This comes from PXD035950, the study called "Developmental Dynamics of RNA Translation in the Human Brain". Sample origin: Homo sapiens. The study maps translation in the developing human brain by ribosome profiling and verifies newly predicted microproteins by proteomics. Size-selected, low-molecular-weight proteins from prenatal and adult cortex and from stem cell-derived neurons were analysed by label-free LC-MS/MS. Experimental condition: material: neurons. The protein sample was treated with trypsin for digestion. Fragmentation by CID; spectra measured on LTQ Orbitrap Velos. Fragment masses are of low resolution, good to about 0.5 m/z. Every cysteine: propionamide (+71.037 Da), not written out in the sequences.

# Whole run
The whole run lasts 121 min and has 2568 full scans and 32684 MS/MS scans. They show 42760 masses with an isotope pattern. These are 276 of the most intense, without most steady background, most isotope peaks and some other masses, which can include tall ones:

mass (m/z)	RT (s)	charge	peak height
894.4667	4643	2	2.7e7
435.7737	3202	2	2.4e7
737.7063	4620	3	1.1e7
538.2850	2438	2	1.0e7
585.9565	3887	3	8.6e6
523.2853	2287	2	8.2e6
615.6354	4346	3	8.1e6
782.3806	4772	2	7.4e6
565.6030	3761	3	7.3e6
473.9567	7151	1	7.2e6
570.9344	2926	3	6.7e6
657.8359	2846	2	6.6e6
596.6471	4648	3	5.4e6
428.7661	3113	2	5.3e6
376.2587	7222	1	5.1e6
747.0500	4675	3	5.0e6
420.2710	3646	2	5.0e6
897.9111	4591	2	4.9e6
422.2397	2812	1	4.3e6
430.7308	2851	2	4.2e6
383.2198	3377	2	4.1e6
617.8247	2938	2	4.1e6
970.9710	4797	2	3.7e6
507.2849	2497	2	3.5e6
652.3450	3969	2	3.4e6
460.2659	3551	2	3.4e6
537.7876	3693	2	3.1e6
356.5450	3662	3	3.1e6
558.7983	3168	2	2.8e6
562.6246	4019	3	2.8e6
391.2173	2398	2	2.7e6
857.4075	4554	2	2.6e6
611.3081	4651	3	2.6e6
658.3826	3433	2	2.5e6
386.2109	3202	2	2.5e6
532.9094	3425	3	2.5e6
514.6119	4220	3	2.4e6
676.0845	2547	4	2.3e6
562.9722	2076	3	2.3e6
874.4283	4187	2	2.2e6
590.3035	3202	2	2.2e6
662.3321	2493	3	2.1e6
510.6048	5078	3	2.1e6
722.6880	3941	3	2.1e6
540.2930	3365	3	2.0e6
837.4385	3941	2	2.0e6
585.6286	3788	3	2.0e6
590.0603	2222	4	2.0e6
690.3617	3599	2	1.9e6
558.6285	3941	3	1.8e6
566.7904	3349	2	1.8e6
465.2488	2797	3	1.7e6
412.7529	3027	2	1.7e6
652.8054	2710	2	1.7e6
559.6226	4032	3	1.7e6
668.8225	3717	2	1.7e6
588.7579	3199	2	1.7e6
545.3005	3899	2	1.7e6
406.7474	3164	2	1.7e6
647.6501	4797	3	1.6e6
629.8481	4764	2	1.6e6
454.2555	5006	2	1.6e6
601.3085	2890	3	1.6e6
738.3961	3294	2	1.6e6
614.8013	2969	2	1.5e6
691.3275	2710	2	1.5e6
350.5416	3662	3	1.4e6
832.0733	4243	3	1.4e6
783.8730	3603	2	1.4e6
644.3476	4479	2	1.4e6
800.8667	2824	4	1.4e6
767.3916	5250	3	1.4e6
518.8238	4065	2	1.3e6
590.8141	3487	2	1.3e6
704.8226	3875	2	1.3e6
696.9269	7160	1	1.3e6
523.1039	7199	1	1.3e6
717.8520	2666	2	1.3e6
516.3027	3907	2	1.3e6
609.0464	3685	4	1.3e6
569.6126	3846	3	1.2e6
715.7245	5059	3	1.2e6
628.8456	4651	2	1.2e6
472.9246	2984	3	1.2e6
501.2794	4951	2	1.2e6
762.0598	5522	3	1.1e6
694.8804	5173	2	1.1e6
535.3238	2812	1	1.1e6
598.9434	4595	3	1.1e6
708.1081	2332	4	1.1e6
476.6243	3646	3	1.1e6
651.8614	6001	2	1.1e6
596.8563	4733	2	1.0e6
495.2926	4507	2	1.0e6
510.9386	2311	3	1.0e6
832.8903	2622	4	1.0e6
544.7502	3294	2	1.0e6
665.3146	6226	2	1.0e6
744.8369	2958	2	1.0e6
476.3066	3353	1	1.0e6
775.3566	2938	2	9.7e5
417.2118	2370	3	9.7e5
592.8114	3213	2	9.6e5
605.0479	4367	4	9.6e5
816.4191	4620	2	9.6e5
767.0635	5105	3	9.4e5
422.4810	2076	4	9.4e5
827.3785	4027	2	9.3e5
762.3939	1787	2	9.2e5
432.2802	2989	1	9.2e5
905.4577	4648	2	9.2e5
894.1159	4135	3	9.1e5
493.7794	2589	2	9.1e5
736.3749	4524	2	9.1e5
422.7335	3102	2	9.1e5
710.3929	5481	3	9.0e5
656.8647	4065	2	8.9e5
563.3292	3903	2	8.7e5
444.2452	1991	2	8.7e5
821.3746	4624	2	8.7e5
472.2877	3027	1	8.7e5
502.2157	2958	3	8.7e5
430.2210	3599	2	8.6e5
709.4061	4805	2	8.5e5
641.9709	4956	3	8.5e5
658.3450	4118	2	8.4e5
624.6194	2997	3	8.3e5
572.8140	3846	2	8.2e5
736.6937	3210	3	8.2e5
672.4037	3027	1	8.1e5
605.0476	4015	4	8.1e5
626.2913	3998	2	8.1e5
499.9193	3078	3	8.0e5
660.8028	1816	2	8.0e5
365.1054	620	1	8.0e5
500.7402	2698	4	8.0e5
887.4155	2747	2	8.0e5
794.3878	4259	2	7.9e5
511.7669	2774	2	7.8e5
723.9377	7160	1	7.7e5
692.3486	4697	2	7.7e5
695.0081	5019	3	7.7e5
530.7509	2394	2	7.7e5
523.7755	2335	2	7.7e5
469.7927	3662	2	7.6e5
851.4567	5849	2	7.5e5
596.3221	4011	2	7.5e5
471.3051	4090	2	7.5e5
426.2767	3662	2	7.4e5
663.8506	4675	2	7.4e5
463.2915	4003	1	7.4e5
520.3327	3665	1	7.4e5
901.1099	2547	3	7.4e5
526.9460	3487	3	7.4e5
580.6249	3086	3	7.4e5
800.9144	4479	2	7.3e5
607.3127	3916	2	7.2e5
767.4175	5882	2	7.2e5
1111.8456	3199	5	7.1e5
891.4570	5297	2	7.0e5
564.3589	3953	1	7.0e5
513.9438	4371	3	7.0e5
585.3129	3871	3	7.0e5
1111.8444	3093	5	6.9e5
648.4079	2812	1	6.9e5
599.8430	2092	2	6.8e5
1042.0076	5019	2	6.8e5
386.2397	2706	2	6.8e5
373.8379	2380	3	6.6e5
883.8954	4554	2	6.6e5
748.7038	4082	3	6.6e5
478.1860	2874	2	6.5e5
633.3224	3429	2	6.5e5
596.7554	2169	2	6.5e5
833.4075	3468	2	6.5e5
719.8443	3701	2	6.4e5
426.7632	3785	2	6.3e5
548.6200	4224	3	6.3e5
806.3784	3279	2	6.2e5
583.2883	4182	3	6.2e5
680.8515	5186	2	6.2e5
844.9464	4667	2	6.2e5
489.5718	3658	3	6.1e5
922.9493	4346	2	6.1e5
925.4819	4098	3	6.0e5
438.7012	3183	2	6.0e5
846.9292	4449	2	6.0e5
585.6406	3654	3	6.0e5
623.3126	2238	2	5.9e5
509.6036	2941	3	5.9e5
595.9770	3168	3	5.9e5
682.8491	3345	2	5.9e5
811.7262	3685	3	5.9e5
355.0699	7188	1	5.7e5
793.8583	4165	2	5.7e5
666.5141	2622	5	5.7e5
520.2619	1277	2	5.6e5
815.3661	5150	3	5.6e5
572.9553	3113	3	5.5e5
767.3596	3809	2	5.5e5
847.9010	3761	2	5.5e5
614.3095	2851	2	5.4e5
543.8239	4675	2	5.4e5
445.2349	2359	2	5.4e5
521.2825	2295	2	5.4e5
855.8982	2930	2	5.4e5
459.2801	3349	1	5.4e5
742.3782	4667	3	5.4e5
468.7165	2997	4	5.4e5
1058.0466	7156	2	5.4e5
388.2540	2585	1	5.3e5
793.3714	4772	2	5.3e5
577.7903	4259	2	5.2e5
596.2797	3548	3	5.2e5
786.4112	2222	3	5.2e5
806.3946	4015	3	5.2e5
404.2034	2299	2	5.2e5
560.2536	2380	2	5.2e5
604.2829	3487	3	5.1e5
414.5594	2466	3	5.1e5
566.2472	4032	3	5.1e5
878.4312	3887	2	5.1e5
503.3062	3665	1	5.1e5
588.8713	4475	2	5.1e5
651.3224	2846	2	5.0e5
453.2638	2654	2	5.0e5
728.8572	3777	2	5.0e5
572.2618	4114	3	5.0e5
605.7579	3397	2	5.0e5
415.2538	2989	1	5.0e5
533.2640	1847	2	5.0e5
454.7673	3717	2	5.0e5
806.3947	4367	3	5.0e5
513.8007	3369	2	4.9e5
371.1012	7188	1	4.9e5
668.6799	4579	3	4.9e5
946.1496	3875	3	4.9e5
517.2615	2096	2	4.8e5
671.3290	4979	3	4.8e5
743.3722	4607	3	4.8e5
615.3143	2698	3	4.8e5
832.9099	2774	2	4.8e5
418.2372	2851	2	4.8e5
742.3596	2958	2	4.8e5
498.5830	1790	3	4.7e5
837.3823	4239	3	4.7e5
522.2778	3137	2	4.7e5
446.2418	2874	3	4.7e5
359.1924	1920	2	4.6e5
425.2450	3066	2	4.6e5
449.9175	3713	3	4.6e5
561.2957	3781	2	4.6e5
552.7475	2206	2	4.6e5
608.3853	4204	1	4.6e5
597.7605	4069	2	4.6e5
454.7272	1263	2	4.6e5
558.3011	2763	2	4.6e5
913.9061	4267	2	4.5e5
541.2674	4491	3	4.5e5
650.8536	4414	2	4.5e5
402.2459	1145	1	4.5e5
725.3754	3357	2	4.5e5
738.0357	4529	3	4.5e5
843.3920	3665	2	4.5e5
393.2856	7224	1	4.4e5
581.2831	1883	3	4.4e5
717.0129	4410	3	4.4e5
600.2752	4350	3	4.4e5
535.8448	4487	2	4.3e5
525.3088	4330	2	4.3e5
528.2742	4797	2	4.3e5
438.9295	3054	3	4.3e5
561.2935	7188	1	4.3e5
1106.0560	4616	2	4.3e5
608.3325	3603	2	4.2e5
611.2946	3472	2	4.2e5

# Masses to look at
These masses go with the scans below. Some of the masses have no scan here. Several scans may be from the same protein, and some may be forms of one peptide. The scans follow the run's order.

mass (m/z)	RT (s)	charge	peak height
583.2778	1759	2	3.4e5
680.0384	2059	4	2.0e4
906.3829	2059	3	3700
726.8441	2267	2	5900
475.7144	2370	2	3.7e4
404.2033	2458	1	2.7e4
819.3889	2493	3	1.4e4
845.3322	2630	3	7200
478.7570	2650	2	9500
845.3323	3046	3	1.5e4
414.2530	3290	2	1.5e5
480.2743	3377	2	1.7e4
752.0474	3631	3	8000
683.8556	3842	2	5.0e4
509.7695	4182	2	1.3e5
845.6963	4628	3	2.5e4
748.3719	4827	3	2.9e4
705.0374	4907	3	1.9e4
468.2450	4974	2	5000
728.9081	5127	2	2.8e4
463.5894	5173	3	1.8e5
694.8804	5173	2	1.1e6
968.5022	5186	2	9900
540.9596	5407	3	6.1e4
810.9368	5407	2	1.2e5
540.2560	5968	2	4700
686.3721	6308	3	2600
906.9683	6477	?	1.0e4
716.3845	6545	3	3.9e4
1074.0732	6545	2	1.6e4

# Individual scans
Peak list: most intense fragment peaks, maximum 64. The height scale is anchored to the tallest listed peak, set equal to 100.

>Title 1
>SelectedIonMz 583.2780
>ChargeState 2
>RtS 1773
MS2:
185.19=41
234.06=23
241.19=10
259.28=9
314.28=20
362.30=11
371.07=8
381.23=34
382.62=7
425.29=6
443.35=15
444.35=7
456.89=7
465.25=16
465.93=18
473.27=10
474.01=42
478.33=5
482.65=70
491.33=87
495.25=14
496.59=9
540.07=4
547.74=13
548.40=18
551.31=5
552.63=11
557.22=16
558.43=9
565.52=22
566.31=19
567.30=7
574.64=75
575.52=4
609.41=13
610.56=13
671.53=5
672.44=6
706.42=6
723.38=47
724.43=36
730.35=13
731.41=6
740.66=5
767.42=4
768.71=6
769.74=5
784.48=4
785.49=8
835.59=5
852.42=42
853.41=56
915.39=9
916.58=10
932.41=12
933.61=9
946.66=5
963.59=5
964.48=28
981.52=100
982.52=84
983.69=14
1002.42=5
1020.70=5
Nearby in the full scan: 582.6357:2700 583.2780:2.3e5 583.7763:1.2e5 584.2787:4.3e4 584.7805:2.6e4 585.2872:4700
First choice: AIEENNNFSK (0.60); or ALEENNNFSK (0.35)
Protein: Stathmin (STMN1, P16949) (or a close relative)
Assigned peaks for the first candidate:
185.19,b2
234.06,y2
314.28,b3
362.30,y6++
381.23,y3
425.29,b4-H2O
443.35,b4
478.33,y4-NH3
491.33,y8++
495.25,y4
547.74,y9++
557.22,b5
574.64,prec-H2O++
609.41,y5
706.42,y6-NH3
723.38,y6
767.42,b7-H2O
785.49,b7
852.42,y7
915.39,b8-NH3
932.41,b8
963.59,y8-H2O
964.48,y8-NH3
981.52,y8
1002.42,b9-NH3

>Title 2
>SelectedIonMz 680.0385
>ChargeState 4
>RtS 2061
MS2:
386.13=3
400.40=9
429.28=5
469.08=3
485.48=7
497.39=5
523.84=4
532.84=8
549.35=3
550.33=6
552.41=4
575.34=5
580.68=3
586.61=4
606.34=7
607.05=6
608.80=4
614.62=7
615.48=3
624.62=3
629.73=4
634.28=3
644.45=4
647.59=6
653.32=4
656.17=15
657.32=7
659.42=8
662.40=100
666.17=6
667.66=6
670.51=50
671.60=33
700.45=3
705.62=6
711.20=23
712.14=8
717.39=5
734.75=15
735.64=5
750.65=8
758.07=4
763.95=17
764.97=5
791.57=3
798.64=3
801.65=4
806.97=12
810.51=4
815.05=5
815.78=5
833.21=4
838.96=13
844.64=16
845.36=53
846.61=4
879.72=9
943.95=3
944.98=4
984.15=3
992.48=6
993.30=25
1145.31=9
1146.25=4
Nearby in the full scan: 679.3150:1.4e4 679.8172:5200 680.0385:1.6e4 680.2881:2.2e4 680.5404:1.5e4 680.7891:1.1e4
First choice: GQNESAFPEEEEGTNEREEQRDH (0.99)
Protein: Protein phosphatase 1 regulatory subunit 1C (PPP1R1C, Q8WVI7)
Assigned peaks:
429.28,b4
656.17,y16-H2O+++
662.40,y16+++
711.20,y17+++
734.75,y18+++
763.95,y19+++
806.97,y20+++
815.05,y13++
838.96,y21-H2O+++
844.64,y21+++
879.72,y14++
992.48,y16++
1145.31,y19++

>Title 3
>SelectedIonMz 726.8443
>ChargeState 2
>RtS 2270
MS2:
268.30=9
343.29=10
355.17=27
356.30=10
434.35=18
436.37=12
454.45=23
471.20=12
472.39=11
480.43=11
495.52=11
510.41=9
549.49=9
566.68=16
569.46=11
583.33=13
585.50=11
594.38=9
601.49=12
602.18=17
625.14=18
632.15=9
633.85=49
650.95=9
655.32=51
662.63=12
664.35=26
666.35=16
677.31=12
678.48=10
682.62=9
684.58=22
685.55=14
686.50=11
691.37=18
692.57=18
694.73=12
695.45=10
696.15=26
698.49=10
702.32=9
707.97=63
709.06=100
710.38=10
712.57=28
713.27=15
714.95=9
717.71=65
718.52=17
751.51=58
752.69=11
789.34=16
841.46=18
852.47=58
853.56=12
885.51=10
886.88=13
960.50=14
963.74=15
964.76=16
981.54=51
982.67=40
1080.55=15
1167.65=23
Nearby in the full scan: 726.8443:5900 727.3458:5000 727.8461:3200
First choice: SVVSVETSDDGTTR (0.99)
Protein: Catenin delta-1 (CTNND1, O60716)
Assigned peaks:
268.30,b3-H2O
434.35,y4
454.45,b5-H2O
472.39,b5
549.49,y5
583.33,b6-H2O
601.49,b6
633.85,y12++
664.35,y6
717.71,prec-H2O++
751.51,y7
752.69,y7 iso1
852.47,y8
853.56,y8 iso1
981.54,y9
982.67,y9 iso1
1080.55,y10
1167.65,y11

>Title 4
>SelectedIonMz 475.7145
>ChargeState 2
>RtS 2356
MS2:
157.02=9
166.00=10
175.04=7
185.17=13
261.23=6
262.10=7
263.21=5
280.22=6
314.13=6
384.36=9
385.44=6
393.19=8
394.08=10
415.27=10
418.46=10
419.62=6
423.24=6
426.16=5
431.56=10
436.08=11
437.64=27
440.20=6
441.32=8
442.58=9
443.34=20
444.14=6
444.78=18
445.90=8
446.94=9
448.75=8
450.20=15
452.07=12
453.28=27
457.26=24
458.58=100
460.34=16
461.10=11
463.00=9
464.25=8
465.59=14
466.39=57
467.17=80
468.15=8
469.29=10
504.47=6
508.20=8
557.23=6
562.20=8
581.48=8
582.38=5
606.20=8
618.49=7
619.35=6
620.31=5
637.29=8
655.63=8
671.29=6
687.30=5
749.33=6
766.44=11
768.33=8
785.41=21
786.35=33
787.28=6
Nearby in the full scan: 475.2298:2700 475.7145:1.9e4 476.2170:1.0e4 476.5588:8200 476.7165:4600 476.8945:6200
First choice: AIEENNNF (0.80); or ALEENNNF (0.15)
Protein: Stathmin (STMN1, P16949) (or a close relative)
Assigned peaks for the first candidate:
157.02,a2
166.00,y1
185.17,b2
262.10,y2-H2O
280.22,y2
314.13,b3
394.08,y3
443.34,b4
467.17,prec-H2O++
508.20,y4
557.23,b5
637.29,y5
671.29,b6
749.33,y6-NH3
766.44,y6
768.33,b7-NH3
785.41,b7

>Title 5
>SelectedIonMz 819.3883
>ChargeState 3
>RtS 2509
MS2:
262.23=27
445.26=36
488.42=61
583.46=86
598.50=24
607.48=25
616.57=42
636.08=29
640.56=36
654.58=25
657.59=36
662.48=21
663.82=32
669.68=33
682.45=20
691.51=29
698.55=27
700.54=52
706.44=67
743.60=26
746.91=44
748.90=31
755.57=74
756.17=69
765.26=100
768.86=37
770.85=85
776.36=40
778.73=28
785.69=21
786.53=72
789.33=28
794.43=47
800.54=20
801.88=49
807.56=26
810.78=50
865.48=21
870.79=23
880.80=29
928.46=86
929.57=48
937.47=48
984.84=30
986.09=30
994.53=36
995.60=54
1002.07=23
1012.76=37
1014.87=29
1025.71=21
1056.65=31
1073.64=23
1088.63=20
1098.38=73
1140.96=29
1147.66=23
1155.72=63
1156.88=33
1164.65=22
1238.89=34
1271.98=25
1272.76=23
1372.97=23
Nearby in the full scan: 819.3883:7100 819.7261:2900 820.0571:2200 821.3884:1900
First choice: unidentified

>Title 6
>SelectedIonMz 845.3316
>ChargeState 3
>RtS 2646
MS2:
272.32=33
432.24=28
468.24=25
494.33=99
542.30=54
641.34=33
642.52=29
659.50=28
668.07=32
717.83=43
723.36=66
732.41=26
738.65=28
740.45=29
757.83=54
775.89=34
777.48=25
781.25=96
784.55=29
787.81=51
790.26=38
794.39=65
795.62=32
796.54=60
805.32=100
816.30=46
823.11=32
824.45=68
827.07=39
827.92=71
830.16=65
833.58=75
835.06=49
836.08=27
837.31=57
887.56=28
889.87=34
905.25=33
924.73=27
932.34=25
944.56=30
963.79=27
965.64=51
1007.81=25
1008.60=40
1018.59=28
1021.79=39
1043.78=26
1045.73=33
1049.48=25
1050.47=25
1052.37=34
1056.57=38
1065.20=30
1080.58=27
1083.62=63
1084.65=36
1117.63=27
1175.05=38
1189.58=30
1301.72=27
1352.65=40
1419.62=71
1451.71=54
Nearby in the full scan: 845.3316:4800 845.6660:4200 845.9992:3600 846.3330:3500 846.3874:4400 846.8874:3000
First choice: NADMSEDM(+15.99)QQDAVDCATQAM(+15.99)EK (0.75); or NADM(+15.99)SEDMQQDAVDCATQAM(+15.99)EK (0.15)
Protein: Dynein light chain 2, cytoplasmic (DYNLL2, Q96FJ2)
Assigned peaks for the first candidate:
432.24,b4
494.33,y4
641.34,b11++
668.07,b12-H2O++
723.36,y6
777.48,y7-NH3
794.39,y7
1008.60,y17++
1052.37,y18++
1056.57,b19++
1083.62,y9
1084.65,y9 iso1
1117.63,y19++
1175.05,y20++
1352.65,b12
1451.71,b13

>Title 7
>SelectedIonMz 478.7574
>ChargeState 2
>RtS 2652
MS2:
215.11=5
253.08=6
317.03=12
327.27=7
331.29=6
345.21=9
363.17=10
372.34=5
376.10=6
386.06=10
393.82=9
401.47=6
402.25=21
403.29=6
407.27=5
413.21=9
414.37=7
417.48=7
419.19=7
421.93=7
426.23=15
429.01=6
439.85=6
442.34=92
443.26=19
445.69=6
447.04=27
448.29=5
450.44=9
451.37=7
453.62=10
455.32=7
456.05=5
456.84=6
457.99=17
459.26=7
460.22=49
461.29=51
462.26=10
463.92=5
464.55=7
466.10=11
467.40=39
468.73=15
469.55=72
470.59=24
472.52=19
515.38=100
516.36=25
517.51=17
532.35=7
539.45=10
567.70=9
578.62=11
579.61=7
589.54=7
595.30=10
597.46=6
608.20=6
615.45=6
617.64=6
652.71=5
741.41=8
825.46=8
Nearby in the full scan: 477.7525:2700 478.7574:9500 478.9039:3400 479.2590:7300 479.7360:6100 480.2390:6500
First choice: GLRDPWGR (0.65)
Protein: NADH dehydrogenase [ubiquinone] 1 beta subcomplex subunit 3 (NDUFB3, O43676), if the peptide is right
Assigned peaks:
215.11,y2-NH3
327.27,b3
393.82,y6++
442.34,b4
443.26,b4 iso1
450.44,y7++
469.55,prec-H2O++
515.38,y4
516.36,y4 iso1
539.45,b5

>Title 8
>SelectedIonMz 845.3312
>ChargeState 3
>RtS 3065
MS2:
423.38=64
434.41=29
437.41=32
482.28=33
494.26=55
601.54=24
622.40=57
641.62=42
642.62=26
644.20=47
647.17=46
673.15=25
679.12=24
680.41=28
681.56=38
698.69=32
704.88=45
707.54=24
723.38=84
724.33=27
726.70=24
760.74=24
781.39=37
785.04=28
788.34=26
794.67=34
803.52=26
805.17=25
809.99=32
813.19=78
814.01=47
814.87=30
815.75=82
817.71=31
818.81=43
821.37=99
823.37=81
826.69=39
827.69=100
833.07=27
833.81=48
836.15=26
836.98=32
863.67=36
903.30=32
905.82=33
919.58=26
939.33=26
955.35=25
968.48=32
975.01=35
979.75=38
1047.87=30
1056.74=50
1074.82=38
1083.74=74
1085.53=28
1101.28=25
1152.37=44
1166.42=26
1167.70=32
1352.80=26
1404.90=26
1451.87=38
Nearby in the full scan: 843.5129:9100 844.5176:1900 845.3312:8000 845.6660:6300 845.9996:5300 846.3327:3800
First choice: NADMSEDM(+15.99)QQDAVDCATQAM(+15.99)EK (0.50); or NADM(+15.99)SEDMQQDAVDCATQAM(+15.99)EK (0.40)
Protein: Dynein light chain 2, cytoplasmic (DYNLL2, Q96FJ2)
Assigned peaks for the first candidate:
423.38,y3
494.26,y4
622.40,y5
641.62,b11++
723.38,y6
724.33,y6 iso1
726.70,b13++
794.67,y7
813.19,y14++
968.48,y8
1056.74,b19++
1083.74,y9
1352.80,b12
1451.87,b13

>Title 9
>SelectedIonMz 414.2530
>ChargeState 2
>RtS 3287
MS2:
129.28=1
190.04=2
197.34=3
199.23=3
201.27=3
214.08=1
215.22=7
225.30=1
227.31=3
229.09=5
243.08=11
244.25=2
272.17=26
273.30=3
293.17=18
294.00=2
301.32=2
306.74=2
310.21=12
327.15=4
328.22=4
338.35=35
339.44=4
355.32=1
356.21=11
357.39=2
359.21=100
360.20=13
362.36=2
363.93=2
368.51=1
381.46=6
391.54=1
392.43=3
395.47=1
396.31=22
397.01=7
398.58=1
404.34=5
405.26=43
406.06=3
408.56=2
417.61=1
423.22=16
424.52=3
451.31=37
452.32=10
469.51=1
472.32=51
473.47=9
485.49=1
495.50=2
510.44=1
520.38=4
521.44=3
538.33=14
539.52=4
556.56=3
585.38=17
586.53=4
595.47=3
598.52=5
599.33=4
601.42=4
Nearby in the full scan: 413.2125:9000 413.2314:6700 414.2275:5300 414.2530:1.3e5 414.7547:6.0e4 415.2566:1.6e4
First choice: ELILSPR (0.95)
Protein: Stathmin (STMN1, P16949)
Assigned peaks:
215.22,a2
243.08,b2
272.17,y2
293.17,y5++
328.22,a3
338.35,b3-H2O
356.21,b3
357.39,b3 iso1
359.21,y3
360.20,y3 iso1
405.26,prec-H2O++
451.31,b4-H2O
452.32,b4-H2O iso1
472.32,y4
473.47,y4 iso1
538.33,b5-H2O
539.52,b5-H2O iso1
585.38,y5
586.53,y5 iso1

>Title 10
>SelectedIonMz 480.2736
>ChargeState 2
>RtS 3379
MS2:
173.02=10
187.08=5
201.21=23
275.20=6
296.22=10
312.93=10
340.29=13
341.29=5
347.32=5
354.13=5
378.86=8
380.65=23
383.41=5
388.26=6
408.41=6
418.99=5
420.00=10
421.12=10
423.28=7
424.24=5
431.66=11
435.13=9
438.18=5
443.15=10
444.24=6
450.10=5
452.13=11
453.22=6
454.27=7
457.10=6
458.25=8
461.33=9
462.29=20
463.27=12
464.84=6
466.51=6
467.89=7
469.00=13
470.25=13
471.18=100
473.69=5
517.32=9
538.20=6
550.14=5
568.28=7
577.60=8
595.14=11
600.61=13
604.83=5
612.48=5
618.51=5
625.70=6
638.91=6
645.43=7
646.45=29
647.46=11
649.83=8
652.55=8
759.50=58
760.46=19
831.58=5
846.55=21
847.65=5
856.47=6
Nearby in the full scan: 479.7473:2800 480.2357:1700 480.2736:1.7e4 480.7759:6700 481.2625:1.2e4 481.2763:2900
First choice: LSLEEIQK (0.99)
Protein: Stathmin (STMN1, P16949) (or a close relative)
Assigned peaks:
201.21,b2
275.20,y2
296.22,b3-H2O
388.26,y3
471.18,prec-H2O++
517.32,y4
646.45,y5
647.46,y5 iso1
759.50,y6
760.46,y6 iso1
846.55,y7
847.65,y7 iso1

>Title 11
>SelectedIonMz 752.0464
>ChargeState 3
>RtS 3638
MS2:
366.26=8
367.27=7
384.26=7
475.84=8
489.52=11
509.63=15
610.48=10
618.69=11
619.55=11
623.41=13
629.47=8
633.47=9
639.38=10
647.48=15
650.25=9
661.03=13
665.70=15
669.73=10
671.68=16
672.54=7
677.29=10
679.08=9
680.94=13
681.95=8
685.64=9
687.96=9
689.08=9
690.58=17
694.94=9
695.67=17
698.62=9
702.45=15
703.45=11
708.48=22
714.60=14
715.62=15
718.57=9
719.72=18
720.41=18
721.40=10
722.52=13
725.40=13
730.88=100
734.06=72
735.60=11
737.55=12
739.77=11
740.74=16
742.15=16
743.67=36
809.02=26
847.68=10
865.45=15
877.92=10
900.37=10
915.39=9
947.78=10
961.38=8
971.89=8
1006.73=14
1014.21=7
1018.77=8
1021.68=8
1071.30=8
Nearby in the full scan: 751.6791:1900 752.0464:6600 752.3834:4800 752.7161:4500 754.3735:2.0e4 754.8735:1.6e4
First choice: LEEKVEHLEEGPM(+15.99)IEQLSK (0.90)
Protein: Large ribosomal subunit protein mL42 (MRPL42, Q9Y6G3)
Assigned peaks:
647.48,b11++
695.67,y12++ or b12++
865.45,b7
877.92,y15++
961.38,y8
1006.73,y17++
1071.30,y18++

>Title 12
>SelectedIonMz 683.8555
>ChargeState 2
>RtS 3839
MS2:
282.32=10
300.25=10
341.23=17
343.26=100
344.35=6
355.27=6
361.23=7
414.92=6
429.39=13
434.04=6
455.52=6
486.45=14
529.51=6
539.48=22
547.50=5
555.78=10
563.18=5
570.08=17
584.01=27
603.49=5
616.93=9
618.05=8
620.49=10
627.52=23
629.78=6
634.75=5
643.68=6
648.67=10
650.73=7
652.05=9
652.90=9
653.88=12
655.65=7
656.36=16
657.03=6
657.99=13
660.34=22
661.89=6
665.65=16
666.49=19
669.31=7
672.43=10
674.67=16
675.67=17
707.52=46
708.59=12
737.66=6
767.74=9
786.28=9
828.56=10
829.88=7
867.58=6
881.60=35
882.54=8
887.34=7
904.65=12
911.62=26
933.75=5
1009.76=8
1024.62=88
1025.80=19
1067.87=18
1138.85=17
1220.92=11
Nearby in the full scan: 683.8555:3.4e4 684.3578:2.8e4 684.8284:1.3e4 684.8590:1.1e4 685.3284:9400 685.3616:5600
First choice: (+42.01)-ASVGECPAPVPVK (0.99)
Protein: ATP synthase F(0) complex subunit f, mitochondrial (ATP5MF, P56134)
Assigned peaks:
282.32,b3-H2O
300.25,b3
343.26,y3
486.45,b5
539.48,y5
584.01,y11++
627.52,y12++
660.34,b6
707.52,y7
708.59,y7 iso1
828.56,b8
881.60,y8
882.54,y8 iso1
1024.62,b10
1025.80,b10 iso1

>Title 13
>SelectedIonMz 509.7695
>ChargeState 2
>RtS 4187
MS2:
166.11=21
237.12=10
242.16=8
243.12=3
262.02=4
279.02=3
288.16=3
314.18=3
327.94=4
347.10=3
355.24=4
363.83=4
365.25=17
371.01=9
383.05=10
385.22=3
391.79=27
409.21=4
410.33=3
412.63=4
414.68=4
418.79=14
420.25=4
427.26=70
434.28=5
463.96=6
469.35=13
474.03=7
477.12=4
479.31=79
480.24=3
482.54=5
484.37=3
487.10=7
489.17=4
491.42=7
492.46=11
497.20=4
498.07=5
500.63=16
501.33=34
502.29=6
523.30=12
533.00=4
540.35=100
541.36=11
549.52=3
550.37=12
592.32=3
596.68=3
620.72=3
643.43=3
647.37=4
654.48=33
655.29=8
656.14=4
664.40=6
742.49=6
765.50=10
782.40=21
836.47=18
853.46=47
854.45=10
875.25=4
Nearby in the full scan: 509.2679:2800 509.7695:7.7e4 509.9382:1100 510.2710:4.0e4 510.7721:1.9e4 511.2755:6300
First choice: LQLNANQAF (0.99)
Protein: Microtubule-associated protein 1 light chain 3 beta 2 (MAP1LC3B2, A6NCE7) (or a close relative)
Assigned peaks:
166.11,y1
237.12,y2
242.16,b2
355.24,b3
365.25,y3
469.35,b4
479.31,y4
480.24,y4 iso1
500.63,prec-H2O++
523.30,b5-NH3
540.35,b5
541.36,b5 iso1
550.37,y5
647.37,y6-NH3
654.48,b6
655.29,b6 iso1
664.40,y6
765.50,b7-NH3
782.40,b7
836.47,b8-NH3
853.46,b8
854.45,b8 iso1

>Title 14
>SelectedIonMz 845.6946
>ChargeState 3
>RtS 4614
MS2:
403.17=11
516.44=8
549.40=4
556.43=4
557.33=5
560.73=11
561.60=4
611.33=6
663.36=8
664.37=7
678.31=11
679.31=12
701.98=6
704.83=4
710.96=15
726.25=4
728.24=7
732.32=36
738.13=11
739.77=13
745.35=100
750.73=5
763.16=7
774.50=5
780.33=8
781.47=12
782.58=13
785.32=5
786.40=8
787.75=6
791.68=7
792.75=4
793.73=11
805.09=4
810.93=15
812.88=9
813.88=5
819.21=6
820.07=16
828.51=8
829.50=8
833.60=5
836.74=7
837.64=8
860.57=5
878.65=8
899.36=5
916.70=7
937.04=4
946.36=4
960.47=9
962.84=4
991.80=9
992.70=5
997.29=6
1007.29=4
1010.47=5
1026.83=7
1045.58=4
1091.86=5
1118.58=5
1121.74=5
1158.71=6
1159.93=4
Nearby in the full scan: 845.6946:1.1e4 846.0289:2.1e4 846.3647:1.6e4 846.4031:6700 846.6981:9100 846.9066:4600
First choice: no confident match

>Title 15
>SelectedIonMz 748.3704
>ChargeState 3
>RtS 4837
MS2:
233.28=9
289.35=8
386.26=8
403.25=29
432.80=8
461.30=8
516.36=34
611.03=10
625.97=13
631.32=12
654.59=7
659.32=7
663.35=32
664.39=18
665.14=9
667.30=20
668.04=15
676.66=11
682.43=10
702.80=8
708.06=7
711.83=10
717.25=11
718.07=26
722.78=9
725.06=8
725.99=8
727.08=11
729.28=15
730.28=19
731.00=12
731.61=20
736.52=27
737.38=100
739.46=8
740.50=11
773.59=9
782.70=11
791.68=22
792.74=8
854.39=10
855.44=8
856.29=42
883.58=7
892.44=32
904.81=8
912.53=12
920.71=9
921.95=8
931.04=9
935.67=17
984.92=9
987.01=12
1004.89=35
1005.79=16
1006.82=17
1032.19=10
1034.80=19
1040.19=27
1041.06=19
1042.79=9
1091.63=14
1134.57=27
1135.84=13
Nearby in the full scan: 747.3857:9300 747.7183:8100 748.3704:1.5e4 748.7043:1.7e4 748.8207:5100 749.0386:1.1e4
First choice: unidentified

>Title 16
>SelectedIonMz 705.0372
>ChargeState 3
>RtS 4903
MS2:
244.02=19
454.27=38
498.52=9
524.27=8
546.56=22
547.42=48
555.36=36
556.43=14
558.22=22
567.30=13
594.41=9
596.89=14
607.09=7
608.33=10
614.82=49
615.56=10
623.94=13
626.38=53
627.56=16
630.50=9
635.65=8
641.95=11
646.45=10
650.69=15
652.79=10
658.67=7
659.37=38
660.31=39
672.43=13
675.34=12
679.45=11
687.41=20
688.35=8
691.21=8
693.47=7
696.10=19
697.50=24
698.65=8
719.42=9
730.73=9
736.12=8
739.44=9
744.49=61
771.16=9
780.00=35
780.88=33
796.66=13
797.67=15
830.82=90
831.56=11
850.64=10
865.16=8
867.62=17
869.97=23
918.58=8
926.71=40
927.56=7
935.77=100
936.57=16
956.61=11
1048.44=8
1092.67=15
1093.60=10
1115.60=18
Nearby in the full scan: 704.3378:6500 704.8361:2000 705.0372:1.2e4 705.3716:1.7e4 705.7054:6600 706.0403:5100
First choice: RGTDECAIESIAVAATPIPK (0.90)
Protein: Dipeptidyl peptidase 1 (CTSC, P53634)
Assigned peaks:
244.02,y2
454.27,y4
555.36,y5
556.43,y5 iso1
558.22,b10-H2O++
567.30,b10++
608.33,y6-H2O
614.82,b11-H2O++
623.94,b11++
626.38,y6
627.56,y6 iso1
659.37,b12++
679.45,y7-H2O
691.21,y14++
697.50,y7
698.65,y7 iso1
744.49,b14++
780.00,b15++
796.66,y8
830.82,b16++
867.62,y9
869.97,b17-H2O++
926.71,b18-H2O++
935.77,b18++

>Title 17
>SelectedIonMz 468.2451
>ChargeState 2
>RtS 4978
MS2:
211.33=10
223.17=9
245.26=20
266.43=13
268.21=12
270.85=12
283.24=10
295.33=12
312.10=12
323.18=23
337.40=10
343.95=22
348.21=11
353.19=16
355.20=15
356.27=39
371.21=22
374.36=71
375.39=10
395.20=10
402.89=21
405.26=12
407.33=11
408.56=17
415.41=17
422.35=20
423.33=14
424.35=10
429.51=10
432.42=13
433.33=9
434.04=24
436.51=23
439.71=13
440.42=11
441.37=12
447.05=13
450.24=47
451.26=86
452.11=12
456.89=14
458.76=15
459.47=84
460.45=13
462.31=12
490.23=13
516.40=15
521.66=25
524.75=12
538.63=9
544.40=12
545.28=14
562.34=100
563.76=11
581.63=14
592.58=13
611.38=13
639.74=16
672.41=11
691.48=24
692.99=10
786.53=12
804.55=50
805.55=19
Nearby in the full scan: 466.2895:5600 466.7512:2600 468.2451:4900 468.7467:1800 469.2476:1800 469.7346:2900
First choice: ASGQAFELI (0.98)
Protein: Stathmin (STMN1, P16949) (or a close relative)
Assigned peaks:
245.26,y2
374.36,y3
375.39,y3 iso1
415.41,b5
459.47,prec-H2O++
544.40,b6-H2O
562.34,b6
592.58,y5
691.48,b7
786.53,b8-H2O
804.55,b8
805.55,b8 iso1

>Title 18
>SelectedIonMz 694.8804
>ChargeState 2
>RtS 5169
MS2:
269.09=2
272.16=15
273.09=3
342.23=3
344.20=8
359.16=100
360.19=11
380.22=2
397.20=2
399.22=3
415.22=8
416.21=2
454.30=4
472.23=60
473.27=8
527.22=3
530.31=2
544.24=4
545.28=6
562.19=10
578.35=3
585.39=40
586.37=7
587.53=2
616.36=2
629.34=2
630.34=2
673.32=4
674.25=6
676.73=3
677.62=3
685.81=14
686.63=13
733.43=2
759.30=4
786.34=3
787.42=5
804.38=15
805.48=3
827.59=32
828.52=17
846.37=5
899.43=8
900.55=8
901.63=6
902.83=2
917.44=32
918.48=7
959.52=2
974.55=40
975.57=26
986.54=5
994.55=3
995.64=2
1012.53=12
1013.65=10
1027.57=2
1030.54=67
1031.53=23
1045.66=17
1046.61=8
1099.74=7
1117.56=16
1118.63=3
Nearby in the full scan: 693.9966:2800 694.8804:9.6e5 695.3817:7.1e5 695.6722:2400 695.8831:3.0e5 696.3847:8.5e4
Relative to scan 17, this peptide measures about 453.27 Da heavier. The peaks in common include that scan's b5, b6 and b8. Moved by the same mass: scan 17's y3 to 827.59 (y7 here), y5 to 1045.66 (y9 here).
First choice: ASGQAFELILSPR (0.99)
Protein: Stathmin (STMN1, P16949)
Assigned peaks:
272.16,y2
342.23,y3-NH3
344.20,b4
359.16,y3
360.19,y3 iso1
397.20,b5-H2O
415.22,b5
416.21,b5 iso1
454.30,y4-H2O
472.23,y4
473.27,y4 iso1
544.24,b6-H2O
545.28,b6-NH3
562.19,b6
585.39,y5
586.37,y5 iso1
673.32,b7-H2O
674.25,b7-NH3
685.81,prec-H2O++
786.34,b8-H2O
787.42,b8-NH3
804.38,b8
805.48,b8 iso1
827.59,y7
828.52,y7 iso1
899.43,b9-H2O
917.44,b9
918.48,b9 iso1
974.55,y8
975.57,y8 iso1
1012.53,b10-H2O
1027.57,y9-H2O
1030.54,b10
1031.53,b10 iso1
1045.66,y9
1046.61,y9 iso1
1117.56,b11
1118.63,b11 iso1

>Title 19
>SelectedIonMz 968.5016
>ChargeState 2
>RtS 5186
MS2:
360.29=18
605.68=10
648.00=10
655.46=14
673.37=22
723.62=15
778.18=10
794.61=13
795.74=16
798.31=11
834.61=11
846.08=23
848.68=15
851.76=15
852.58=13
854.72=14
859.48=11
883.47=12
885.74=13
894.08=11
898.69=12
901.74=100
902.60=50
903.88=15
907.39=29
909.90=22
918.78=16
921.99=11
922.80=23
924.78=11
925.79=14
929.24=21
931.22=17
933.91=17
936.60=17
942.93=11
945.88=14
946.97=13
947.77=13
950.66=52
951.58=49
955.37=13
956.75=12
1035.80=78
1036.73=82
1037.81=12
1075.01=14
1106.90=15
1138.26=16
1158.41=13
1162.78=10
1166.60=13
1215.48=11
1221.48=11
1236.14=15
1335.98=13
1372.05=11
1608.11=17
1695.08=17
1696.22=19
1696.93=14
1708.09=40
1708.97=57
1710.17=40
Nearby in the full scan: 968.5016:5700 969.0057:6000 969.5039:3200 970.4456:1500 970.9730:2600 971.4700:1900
First choice: LKPYVSYLAPESEETPL (0.50)
Protein: Large ribosomal subunit protein mL41 (MRPL41, Q8IXM3), if the peptide is right
Assigned peaks:
834.61,b7-NH3
851.76,b7
901.74,y8
902.60,y8 iso1
947.77,b8-NH3
1035.80,b9
1335.98,y12
1695.08,y15
1696.22,y15 iso1
1708.09,b15

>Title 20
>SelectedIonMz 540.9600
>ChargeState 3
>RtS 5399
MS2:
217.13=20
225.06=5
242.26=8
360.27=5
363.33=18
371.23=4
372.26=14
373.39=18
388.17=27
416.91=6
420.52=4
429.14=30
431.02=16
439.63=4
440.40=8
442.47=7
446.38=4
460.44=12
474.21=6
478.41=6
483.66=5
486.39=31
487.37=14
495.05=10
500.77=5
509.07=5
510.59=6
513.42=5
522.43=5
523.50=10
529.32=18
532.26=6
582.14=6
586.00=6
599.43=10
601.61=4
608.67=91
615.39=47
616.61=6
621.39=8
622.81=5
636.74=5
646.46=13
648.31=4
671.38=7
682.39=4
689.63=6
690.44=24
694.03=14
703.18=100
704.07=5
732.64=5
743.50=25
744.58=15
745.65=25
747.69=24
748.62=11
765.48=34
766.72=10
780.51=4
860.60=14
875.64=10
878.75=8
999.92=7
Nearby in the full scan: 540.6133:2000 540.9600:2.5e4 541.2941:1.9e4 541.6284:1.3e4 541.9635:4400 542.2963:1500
First choice: EIYPYVIQELRPT (0.99)
Protein: Cytochrome c oxidase subunit 5A, mitochondrial (COX5A, P20674)
Assigned peaks:
217.13,y2
363.33,y6-H2O++
372.26,y6++
373.39,y3
388.17,b3-H2O
429.14,y7++
431.02,b7-H2O++
478.41,y8++
486.39,y4
487.37,y4 iso1
495.05,b8-H2O++
599.43,y10-H2O++
608.67,y10++
615.39,y5
648.31,b5-H2O
694.03,b11-H2O++
703.18,b11++
743.50,y6
744.58,y6 iso1
765.48,b6

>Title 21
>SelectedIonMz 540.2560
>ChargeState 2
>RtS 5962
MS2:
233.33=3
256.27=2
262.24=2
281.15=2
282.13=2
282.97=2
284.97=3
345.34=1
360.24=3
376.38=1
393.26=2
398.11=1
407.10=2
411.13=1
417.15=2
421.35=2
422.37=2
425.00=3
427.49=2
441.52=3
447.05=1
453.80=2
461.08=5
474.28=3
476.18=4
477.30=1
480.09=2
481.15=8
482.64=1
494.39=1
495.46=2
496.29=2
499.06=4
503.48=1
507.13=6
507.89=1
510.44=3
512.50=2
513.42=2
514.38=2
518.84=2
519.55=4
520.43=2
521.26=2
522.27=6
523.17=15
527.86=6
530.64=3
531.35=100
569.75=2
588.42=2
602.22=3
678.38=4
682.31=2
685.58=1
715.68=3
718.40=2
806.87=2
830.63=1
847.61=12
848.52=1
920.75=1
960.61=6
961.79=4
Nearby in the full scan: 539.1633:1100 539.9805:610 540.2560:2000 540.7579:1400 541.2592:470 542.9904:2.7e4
First choice: DPFNPFELT (0.40)
Protein: Dipeptidyl peptidase 1 (CTSC, P53634), if the peptide is right
Assigned peaks:
233.33,y2
360.24,b3
474.28,b4
531.35,prec-H2O++
847.61,b7
848.52,b7 iso1
960.61,b8
961.79,b8 iso1

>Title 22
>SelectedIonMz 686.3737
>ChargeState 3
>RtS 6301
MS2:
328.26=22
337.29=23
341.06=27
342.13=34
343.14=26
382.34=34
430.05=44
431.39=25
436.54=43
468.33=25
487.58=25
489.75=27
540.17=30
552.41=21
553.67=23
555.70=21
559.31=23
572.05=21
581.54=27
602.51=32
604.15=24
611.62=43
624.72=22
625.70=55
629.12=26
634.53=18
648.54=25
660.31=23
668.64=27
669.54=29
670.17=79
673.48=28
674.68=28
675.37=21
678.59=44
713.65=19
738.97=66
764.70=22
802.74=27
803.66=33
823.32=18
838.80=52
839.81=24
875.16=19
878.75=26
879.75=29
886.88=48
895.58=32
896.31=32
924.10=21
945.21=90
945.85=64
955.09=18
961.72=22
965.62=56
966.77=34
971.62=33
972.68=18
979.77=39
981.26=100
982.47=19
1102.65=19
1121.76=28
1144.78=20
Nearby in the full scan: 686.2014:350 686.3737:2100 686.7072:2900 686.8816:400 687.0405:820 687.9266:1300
First choice: PAVNAQLDGIISDFEALKR (0.99)
Protein: Isoform 5 of Septin-9 (SEPTIN9, Q9UHD8-5)
Assigned peaks:
382.34,b4
487.58,y4
540.17,y9++
581.54,b6 or b12-H2O++
738.97,y13++
838.80,y15++
895.58,y16++
945.21,y17++
965.62,y8
966.77,y8 iso1
979.77,b10

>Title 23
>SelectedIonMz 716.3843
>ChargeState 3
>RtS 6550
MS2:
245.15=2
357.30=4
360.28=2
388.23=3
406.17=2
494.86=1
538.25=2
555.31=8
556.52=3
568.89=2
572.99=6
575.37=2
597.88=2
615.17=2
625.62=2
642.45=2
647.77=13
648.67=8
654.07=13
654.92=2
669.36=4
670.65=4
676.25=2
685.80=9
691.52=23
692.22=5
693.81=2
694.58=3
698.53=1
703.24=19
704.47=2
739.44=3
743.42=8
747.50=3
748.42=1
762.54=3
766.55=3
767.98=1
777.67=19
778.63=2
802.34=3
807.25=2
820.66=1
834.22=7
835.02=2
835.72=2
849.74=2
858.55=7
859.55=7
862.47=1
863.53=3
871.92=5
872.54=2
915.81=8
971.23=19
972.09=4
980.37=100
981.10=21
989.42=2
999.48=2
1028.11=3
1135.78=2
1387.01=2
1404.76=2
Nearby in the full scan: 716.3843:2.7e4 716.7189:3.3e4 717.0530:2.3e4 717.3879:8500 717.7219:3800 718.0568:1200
Relative to scan 20, this peptide measures about 526.27 Da heavier. Recurring here: that scan's b11++. Moved by the same mass, divided by the ion's charge: that scan's y2 to 743.42 (y7 here), y7++ to 692.22 (y12++ here).
First choice: EIYPYVIQELRPTLNELG (0.90)
Protein: Cytochrome c oxidase subunit 5A, mitochondrial (COX5A, P20674)
Assigned peaks:
388.23,b3-H2O
406.17,b3
692.22,y12++
703.24,b11++
743.42,y7
747.50,b6-H2O
748.42,b6-H2O iso1
858.55,b14++
915.81,b15++
971.23,b16-H2O++
980.37,b16++
1404.76,b11

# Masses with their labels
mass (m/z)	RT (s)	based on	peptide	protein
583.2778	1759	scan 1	AIEENNNFSK (I or L uncertain)	STMN1 (or a close relative)
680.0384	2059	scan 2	GQNESAFPEEEEGTNEREEQRDH	PPP1R1C
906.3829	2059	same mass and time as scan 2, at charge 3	GQNESAFPEEEEGTNEREEQRDH	PPP1R1C
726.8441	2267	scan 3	SVVSVETSDDGTTR	CTNND1
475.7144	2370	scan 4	AIEENNNF (I or L uncertain)	STMN1 (or a close relative)
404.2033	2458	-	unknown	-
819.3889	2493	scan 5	unknown	-
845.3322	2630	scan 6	NADMSEDM(+15.99)QQDAVDCATQAM(+15.99)EK (site uncertain)	DYNLL2
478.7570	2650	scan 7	GLRDPWGR (uncertain)	NDUFB3, if the peptide is right
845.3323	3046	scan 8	NADMSEDM(+15.99)QQDAVDCATQAM(+15.99)EK (site uncertain)	DYNLL2
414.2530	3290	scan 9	ELILSPR	STMN1
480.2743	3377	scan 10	LSLEEIQK	STMN1 (or a close relative)
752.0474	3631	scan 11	LEEKVEHLEEGPM(+15.99)IEQLSK	MRPL42
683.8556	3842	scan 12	(+42.01)-ASVGECPAPVPVK	ATP5MF
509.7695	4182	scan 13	LQLNANQAF	MAP1LC3B2 (or a close relative)
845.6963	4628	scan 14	unknown	-
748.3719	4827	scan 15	unknown	-
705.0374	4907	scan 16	RGTDECAIESIAVAATPIPK	CTSC
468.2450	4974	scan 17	ASGQAFELI	STMN1 (or a close relative)
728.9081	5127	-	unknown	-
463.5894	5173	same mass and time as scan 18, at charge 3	ASGQAFELILSPR	STMN1
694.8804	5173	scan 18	ASGQAFELILSPR	STMN1
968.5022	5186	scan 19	LKPYVSYLAPESEETPL (only a guess)	MRPL41, if the peptide is right
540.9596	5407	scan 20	EIYPYVIQELRPT	COX5A
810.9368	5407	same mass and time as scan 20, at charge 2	EIYPYVIQELRPT	COX5A
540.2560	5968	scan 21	DPFNPFELT (only a guess)	CTSC, if the peptide is right
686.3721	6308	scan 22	PAVNAQLDGIISDFEALKR	SEPTIN9
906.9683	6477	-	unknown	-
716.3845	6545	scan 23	EIYPYVIQELRPTLNELG	COX5A
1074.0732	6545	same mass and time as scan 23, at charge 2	EIYPYVIQELRPTLNELG	COX5A

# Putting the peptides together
- Scans 1, 4, 9, 10, 17 and 18: 6 peptides of Stathmin (STMN1, P16949). These scans cover residues 15-27, 45-52 and 86-95 of its 149 residues. 4 of the peptides could also come from a close relative.
- Scans 20 and 23: 2 peptides of Cytochrome c oxidase subunit 5A, mitochondrial (COX5A, P20674). These scans cover residues 121-138 of its 150 residues.